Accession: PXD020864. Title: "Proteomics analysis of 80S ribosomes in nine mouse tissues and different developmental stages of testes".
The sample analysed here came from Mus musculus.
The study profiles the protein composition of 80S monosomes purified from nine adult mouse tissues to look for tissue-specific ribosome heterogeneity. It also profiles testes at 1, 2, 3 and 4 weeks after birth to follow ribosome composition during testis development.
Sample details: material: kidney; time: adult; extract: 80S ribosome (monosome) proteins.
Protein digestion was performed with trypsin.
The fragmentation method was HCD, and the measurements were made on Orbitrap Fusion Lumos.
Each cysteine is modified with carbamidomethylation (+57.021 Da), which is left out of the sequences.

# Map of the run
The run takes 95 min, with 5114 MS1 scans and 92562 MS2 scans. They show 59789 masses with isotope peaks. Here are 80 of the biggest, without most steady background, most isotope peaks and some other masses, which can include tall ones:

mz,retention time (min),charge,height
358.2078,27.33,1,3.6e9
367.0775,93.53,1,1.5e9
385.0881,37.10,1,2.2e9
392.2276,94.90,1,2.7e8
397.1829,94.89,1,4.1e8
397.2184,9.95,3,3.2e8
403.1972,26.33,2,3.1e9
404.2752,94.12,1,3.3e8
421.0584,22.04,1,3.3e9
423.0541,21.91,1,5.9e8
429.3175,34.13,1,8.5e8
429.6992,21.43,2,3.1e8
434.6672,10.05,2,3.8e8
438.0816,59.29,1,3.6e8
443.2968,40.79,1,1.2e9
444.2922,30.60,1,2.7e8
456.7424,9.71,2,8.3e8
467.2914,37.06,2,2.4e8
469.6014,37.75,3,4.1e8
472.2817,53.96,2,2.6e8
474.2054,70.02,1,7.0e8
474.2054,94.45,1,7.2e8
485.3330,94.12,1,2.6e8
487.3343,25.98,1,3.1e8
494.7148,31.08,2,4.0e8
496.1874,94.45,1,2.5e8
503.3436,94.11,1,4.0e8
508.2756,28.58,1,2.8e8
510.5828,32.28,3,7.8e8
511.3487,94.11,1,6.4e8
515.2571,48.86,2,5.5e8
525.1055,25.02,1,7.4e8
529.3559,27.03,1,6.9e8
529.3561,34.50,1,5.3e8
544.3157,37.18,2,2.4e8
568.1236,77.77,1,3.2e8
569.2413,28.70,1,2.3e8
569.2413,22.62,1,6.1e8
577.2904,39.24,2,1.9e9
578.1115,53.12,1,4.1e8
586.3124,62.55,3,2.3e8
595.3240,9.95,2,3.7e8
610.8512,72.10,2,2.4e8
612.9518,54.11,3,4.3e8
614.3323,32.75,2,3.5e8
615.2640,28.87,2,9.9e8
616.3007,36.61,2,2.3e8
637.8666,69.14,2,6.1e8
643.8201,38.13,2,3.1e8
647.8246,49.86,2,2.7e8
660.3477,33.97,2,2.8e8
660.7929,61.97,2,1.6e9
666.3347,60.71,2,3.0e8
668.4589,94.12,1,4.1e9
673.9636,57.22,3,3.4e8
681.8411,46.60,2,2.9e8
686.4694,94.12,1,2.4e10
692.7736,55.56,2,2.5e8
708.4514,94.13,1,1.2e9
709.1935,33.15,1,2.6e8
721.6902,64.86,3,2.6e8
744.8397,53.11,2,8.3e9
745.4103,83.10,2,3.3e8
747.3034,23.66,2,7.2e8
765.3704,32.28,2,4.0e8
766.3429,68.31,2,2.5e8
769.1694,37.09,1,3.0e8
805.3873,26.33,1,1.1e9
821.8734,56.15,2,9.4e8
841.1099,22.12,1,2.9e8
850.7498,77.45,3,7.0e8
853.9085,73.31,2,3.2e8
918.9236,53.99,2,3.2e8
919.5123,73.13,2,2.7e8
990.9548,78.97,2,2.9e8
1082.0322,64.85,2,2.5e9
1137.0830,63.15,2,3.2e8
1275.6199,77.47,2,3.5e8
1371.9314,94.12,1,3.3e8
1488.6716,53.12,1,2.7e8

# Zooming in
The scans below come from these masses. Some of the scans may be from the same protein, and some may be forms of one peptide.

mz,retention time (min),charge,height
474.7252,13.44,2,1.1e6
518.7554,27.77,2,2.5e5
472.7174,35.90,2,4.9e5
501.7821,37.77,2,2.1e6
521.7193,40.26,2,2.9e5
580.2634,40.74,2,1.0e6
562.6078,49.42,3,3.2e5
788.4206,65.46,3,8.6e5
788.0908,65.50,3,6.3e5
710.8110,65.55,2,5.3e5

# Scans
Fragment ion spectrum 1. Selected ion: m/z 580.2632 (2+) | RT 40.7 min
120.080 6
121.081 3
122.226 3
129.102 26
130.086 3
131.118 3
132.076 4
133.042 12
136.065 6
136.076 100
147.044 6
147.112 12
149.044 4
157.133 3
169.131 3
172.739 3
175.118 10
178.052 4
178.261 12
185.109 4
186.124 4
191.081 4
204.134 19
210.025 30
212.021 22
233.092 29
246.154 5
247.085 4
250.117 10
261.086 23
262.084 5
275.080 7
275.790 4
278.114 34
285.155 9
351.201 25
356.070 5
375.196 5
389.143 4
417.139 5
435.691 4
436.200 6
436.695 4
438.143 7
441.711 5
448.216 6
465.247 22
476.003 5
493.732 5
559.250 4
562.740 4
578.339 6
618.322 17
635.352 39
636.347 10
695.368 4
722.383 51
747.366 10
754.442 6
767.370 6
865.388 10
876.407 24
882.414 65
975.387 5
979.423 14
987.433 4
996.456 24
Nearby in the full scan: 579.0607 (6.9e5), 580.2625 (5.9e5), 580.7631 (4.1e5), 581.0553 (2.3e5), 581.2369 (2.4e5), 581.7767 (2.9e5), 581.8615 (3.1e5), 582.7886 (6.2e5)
Sequence: YNCSGLNFGK
Confidence: 99%
From: Thioredoxin-related transmembrane protein 2 (Tmx2, Q9D710)
Labelled peaks: 147.112 (y1); 204.134 (y2); 351.201 (y3); 465.247 (y4); 578.339 (y5); 635.352 (y6); 722.383 (y7); 882.414 (y8); 441.711 (y8++); 996.456 (y9); 278.114 (b2); 438.143 (b3); 129.102 (y1-H2O); 130.086 (y1-NH3); 186.124 (y2-H2O); 448.216 (y4-NH3); 618.322 (y6-NH3); 865.388 (y8-NH3); 979.423 (y9-NH3); 261.086 (b2-NH3); 250.117 (a2); 247.085 (NC-CO internal); 275.080 (NC internal); 285.155 (GLN internal); 120.080 (F immonium); 133.042 (C(cam) immonium); 136.076 (Y immonium)

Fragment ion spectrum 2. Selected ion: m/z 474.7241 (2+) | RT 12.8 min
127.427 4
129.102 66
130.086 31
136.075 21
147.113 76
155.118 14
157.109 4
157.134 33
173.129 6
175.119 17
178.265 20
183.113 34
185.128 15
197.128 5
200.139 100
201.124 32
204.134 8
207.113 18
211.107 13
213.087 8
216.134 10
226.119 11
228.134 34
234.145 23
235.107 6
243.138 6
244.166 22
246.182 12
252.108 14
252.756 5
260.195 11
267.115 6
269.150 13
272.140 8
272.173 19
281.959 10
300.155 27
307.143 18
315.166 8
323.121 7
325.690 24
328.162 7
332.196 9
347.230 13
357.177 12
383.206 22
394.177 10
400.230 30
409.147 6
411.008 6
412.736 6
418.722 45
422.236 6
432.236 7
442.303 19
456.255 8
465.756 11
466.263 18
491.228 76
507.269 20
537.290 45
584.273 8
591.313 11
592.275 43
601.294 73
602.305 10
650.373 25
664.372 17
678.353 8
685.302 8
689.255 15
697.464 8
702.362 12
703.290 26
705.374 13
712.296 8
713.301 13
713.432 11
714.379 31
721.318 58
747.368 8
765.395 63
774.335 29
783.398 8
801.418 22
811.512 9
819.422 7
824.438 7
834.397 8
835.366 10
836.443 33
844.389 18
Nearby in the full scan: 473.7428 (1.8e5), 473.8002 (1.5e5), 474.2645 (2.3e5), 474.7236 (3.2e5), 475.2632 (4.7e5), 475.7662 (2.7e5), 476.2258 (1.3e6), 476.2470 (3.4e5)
Sequence: NLETPSCK
Confidence: 99%
From: Adenylate kinase 2, mitochondrial (Ak2, Q9WTP6)
Labelled peaks: 147.113 (y1); 307.143 (y2); 394.177 (y3); 491.228 (y4); 592.275 (y5); 721.318 (y6); 834.397 (y7); 228.134 (b2); 357.177 (b3); 129.102 (y1-H2O); 130.086 (y1-NH3); 211.107 (b2-NH3); 200.139 (a2)
Probably co-isolated: IADLHQPR, 2+, precursor 475.26. Ions: 175.119 (y1); 185.128 (b2); 272.173 (y2); 300.155 (b3); 400.230 (y3); 537.290 (y4); 650.373 (y5); 678.353 (b6); 765.395 (y6); 836.443 (y7)

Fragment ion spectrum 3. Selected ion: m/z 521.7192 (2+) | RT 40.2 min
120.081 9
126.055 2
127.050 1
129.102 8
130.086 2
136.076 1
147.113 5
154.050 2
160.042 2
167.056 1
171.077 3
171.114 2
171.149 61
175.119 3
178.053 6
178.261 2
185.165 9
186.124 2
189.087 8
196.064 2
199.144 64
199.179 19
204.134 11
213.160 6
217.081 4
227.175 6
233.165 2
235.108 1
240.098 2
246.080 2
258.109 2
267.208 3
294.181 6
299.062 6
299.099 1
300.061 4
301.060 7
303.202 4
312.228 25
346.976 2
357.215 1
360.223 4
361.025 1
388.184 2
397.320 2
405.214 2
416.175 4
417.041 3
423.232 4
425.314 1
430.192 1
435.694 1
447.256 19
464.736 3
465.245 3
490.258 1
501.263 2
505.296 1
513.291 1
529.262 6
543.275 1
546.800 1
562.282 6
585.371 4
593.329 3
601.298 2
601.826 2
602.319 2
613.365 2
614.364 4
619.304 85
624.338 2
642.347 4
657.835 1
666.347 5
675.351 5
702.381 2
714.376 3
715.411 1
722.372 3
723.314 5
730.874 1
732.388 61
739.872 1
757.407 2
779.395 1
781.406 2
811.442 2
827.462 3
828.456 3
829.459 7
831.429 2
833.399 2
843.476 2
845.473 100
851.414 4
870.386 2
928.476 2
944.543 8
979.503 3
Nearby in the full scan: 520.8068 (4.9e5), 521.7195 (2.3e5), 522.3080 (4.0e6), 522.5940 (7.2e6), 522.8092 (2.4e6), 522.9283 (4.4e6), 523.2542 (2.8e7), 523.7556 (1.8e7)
Sequence: GDFCMEVGK
Confidence: 90%
From: Nucleoside diphosphate kinase 3 (Nme3, Q9WV85)
Labelled peaks: 147.113 (y1); 204.134 (y2); 303.202 (y3); 723.314 (y6); 870.386 (y7); 435.694 (y7++); 129.102 (y1-H2O); 130.086 (y1-NH3); 186.124 (y2-H2O); 120.081 (F immonium)

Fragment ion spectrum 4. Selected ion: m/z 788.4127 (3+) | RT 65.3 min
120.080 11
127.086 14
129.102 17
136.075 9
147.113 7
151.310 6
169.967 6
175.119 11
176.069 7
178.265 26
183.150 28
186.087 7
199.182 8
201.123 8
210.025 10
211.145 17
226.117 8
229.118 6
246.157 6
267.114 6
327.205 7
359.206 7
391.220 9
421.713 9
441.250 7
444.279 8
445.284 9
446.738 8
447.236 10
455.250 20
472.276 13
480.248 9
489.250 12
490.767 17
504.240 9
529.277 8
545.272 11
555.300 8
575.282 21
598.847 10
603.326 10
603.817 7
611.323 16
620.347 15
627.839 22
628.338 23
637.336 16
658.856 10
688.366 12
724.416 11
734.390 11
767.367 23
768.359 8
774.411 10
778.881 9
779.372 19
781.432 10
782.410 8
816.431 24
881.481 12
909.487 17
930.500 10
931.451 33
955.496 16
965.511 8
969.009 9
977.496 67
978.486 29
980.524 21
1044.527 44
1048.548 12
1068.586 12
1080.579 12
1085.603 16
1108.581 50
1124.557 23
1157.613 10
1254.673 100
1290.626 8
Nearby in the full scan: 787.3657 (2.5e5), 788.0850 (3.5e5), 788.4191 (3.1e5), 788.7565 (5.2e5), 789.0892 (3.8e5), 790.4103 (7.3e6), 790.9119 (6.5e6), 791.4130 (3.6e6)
Sequence: VGRPSNIGQAQPIIDQLAEEAR picked at isotope +1
Confidence: 55%
Lower-ranked matches: VGRPSNIGQAQ[+0.9840]PIIDQLAEEAR 35%
From: Poly(U)-binding-splicing factor PUF60 (Puf60, Q3UEB3)
Labelled peaks for the leading candidate: 175.119 (y1); 246.157 (y2); 504.240 (y4); 575.282 (y5); 688.366 (y6); 816.431 (y7); 931.451 (y8); 1044.527 (y9); 1157.613 (y10); 1254.673 (y11); 627.839 (y11++); 611.323 (b6); 724.416 (b7); 781.432 (b8); 391.220 (b8++); 909.487 (b9); 455.250 (b9++); 980.524 (b10); 490.767 (b10++); 1108.581 (b11); 603.326 (b12++); 480.248 (b5-NH3); 446.738 (b9-NH3++); 129.102 (a2); 782.410 (prec-NH3+++); 183.150 (PI-CO internal); 186.087 (GQ internal); 201.123 (ID-CO internal); 211.145 (PI internal); 226.117 (QP internal); 229.118 (ID internal); 447.236 (b9-NH3++ 13C); 628.338 (y11++ 13C)

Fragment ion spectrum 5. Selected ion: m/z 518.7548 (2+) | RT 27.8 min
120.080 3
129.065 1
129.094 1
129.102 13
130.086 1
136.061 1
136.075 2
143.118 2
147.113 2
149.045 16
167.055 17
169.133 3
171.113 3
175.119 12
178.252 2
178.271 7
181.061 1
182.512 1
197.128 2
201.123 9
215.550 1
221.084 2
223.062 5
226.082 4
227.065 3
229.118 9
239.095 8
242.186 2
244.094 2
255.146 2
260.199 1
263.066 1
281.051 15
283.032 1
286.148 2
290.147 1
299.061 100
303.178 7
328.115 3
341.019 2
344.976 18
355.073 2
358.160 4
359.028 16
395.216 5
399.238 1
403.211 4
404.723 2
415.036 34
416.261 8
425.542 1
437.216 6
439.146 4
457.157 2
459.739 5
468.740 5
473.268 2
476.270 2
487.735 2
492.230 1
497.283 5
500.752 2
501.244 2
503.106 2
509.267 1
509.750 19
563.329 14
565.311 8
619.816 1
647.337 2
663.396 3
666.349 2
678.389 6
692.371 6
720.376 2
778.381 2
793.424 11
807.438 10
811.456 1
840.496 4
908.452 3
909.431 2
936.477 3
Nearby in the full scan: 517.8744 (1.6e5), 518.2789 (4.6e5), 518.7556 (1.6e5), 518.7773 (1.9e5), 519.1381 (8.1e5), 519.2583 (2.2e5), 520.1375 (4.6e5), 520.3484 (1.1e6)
Sequence: QDTEFIQR
Confidence: 98%
From: Complex I intermediate-associated protein 30, mitochondrial (Ndufaf1, Q9CWX2) (or a close relative)
Labelled peaks: 175.119 (y1); 303.178 (y2); 416.261 (y3); 563.329 (y4); 692.371 (y5); 793.424 (y6); 908.452 (y7); 244.094 (b2); 286.148 (y2-NH3); 399.238 (y3-NH3); 226.082 (b2-H2O); 227.065 (b2-NH3); 328.115 (b3-NH3); 457.157 (b4-NH3); 509.750 (prec-H2O++); 120.080 (F immonium)

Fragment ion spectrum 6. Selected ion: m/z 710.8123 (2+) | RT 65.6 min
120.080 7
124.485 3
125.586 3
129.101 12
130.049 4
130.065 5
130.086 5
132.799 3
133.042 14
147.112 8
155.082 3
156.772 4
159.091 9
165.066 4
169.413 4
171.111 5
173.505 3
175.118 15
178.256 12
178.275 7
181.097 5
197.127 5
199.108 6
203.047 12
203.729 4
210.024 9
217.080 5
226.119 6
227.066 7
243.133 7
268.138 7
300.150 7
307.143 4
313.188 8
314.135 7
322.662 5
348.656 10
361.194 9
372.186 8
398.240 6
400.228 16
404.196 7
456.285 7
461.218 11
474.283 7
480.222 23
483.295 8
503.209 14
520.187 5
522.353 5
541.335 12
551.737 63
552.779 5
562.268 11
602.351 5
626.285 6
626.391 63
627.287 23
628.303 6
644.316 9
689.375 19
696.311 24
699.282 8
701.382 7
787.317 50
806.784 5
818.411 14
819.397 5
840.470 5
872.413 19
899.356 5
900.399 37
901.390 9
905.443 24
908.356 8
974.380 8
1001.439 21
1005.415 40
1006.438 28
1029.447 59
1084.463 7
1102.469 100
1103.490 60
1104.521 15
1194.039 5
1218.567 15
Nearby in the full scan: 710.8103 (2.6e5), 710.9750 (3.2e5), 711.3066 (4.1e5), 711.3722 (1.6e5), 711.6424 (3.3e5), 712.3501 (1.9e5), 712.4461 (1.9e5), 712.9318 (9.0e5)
Sequence: [+42.0106]-CDPTSESQLWR
Confidence: 90%
From: Glyoxalase domain-containing protein 5 (Glod5, Q9D8I3)
Labelled peaks: 175.118 (y1); 361.194 (y2); 474.283 (y3); 689.375 (y5); 818.411 (y6); 905.443 (y7); 1218.567 (y10); 203.047 (b1); 133.042 (C(cam) immonium); 159.091 (W immonium)

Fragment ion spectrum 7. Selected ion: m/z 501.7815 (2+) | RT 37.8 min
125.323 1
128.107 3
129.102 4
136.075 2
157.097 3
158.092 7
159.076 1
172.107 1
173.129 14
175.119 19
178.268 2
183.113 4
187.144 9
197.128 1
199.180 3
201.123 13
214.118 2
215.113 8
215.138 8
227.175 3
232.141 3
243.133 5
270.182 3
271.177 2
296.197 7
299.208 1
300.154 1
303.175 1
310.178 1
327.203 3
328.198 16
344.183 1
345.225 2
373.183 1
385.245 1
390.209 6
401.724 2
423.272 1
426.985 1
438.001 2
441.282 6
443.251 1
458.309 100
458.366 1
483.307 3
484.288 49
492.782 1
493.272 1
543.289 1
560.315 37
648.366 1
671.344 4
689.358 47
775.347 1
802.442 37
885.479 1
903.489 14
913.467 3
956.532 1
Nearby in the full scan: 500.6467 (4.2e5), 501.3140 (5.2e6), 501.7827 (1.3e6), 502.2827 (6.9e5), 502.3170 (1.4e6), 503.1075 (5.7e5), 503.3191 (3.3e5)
Sequence: VTIEGLSQR
Confidence: 99%
From: Threonine synthase-like 2 (Thnsl2, Q80W22)
Labelled peaks: 175.119 (y1); 303.175 (y2); 390.209 (y3); 560.315 (y5); 689.358 (y6); 802.442 (y7); 401.724 (y7++); 903.489 (y8); 201.123 (b2); 443.251 (b4); 158.092 (y1-NH3); 373.183 (y3-NH3); 543.289 (y5-NH3); 671.344 (y6-H2O); 885.479 (y8-H2O); 183.113 (b2-H2O); 296.197 (b3-H2O); 173.129 (a2); 492.782 (prec-H2O++); 493.272 (prec-NH3++); 187.144 (TI-CO internal); 197.128 (TI-H2O internal); 215.138 (TI internal); 243.133 (IE internal); 300.154 (IEG internal); 344.183 (TIE internal)

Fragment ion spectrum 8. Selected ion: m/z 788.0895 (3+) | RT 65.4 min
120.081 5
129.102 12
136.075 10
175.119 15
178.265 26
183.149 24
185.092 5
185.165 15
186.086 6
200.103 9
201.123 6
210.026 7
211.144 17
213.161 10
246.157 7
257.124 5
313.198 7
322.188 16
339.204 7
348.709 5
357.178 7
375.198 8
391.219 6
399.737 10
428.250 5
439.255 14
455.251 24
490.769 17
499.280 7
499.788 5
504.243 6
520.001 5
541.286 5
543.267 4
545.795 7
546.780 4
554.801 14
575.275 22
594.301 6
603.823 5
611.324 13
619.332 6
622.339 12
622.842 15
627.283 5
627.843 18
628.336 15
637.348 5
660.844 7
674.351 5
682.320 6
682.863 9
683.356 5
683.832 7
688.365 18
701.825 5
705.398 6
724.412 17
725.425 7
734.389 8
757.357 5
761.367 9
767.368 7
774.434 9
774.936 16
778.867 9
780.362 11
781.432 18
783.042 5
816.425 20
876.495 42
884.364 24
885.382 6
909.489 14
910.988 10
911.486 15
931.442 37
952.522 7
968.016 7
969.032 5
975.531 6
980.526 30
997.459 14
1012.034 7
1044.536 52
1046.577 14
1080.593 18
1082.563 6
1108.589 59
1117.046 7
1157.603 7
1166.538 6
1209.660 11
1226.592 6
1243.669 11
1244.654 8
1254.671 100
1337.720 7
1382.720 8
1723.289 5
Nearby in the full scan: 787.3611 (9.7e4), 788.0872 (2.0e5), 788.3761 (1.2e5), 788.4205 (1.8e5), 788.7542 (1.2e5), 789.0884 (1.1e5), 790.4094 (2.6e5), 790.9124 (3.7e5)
Sequence: VGRPSNIGQAQPIIDQLAEEAR
Confidence: 99%
From: Poly(U)-binding-splicing factor PUF60 (Puf60, Q3UEB3)
Labelled peaks: 175.119 (y1); 246.157 (y2); 375.198 (y3); 504.243 (y4); 575.275 (y5); 688.365 (y6); 816.425 (y7); 931.442 (y8); 1044.536 (y9); 1157.603 (y10); 1254.671 (y11); 627.843 (y11++); 1382.720 (y12); 313.198 (b3); 611.324 (b6); 724.412 (b7); 781.432 (b8); 391.219 (b8++); 909.489 (b9); 455.251 (b9++); 980.526 (b10); 490.769 (b10++); 1108.589 (b11); 554.801 (b11++); 619.332 (y11-NH3++); 682.863 (y12-H2O++); 683.356 (y12-NH3++); 594.301 (b6-NH3); 545.795 (b11-H2O++); 129.102 (a2); 1080.593 (a11); 183.149 (PI-CO internal); 185.092 (PS internal); 186.086 (GQ internal); 200.103 (QA internal); 211.144 (PI internal); 257.124 (GQA internal); 339.204 (QPI internal); 357.178 (IDQ internal); 439.255 (PIID internal)

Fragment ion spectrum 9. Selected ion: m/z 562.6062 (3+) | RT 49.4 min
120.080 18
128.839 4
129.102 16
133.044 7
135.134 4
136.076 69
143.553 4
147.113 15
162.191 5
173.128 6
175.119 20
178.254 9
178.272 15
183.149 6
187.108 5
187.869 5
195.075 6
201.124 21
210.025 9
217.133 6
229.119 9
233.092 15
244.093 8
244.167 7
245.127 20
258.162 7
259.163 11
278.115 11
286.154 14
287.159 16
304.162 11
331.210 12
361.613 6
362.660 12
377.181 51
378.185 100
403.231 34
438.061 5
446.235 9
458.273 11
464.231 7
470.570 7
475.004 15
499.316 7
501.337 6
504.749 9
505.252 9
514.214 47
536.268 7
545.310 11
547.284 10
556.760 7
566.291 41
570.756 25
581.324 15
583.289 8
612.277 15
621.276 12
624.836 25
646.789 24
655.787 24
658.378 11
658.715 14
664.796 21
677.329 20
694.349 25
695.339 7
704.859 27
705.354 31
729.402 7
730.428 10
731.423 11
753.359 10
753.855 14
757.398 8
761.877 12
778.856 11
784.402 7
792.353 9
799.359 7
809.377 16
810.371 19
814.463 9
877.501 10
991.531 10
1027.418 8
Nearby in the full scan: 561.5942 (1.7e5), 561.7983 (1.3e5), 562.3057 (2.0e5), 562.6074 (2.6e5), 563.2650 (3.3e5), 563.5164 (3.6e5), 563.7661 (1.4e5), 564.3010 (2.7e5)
Relative to scan 1, the neutral mass is about 526.28 Da heavier. The peaks in common include scan 1's b2. Moved by the same mass, divided by the ion's charge: that scan's y2 to 730.428 (y7 here), y3 to 877.501 (y8 here), y4 to 991.531 (y9 here), y8++ to 704.859 (y13++ here).
Sequence: YNCSGLNFGKVDVGR
Confidence: 99%
From: Thioredoxin-related transmembrane protein 2 (Tmx2, Q9D710)
Labelled peaks: 175.119 (y1); 331.210 (y3); 446.235 (y4); 545.310 (y5); 730.428 (y7); 877.501 (y8); 991.531 (y9); 581.324 (y11++); 624.836 (y12++); 704.859 (y13++); 761.877 (y14++); 278.115 (b2); 753.359 (y14-NH3++); 612.277 (b11-NH3++); 120.080 (F immonium); 133.044 (C(cam) immonium); 136.076 (Y immonium); 753.855 (y14-NH3++ 13C)

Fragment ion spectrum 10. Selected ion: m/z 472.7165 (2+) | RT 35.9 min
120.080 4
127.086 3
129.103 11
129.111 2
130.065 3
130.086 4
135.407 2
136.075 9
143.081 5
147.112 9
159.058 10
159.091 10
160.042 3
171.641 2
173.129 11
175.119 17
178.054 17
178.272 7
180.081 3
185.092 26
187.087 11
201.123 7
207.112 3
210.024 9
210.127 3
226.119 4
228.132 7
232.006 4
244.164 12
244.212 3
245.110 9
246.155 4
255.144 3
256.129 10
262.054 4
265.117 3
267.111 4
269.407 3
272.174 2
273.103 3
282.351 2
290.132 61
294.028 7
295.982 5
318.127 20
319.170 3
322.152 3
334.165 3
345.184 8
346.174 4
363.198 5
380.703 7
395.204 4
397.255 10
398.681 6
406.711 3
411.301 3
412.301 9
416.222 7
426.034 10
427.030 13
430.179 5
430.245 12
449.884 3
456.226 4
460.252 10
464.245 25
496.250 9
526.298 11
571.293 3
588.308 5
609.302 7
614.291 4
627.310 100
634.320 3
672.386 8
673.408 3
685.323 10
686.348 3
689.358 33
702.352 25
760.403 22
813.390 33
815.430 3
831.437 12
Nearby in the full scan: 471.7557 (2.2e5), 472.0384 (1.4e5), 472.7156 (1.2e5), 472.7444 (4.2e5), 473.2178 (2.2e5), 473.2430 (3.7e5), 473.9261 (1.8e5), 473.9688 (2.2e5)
Sequence: MWYTSTR
Confidence: 99%
From: Threonine synthase-like 2 (Thnsl2, Q80W22)
Labelled peaks: 175.119 (y1); 363.198 (y3); 464.245 (y4); 627.310 (y5); 813.390 (y6); 318.127 (b2); 345.184 (y3-H2O); 346.174 (y3-NH3); 609.302 (y5-H2O); 398.681 (y6-NH3++); 290.132 (a2); 136.075 (Y immonium); 159.091 (W immonium)

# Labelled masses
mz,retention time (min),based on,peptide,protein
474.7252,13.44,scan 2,NLETPSCK,Ak2
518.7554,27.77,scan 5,QDTEFIQR,Ndufaf1 (or a close relative)
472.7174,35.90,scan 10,MWYTSTR,Thnsl2
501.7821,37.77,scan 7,VTIEGLSQR,Thnsl2
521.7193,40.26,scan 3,GDFCMEVGK,Nme3
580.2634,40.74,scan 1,YNCSGLNFGK,Tmx2
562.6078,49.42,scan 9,YNCSGLNFGKVDVGR,Tmx2
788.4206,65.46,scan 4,VGRPSNIGQAQPIIDQLAEEAR picked at isotope +1 (uncertain),Puf60
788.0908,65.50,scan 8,VGRPSNIGQAQPIIDQLAEEAR,Puf60
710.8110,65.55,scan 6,[+42.0106]-CDPTSESQLWR,Glod5

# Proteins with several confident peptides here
- Scans 1 and 9: 2 peptides of Thioredoxin-related transmembrane protein 2 (Tmx2, Q9D710). These scans cover residues 184-198 of its 295 residues.
- Scans 7 and 10: 2 peptides of Threonine synthase-like 2 (Thnsl2, Q80W22). These scans cover residues 1-7 and 465-473 of its 483 residues.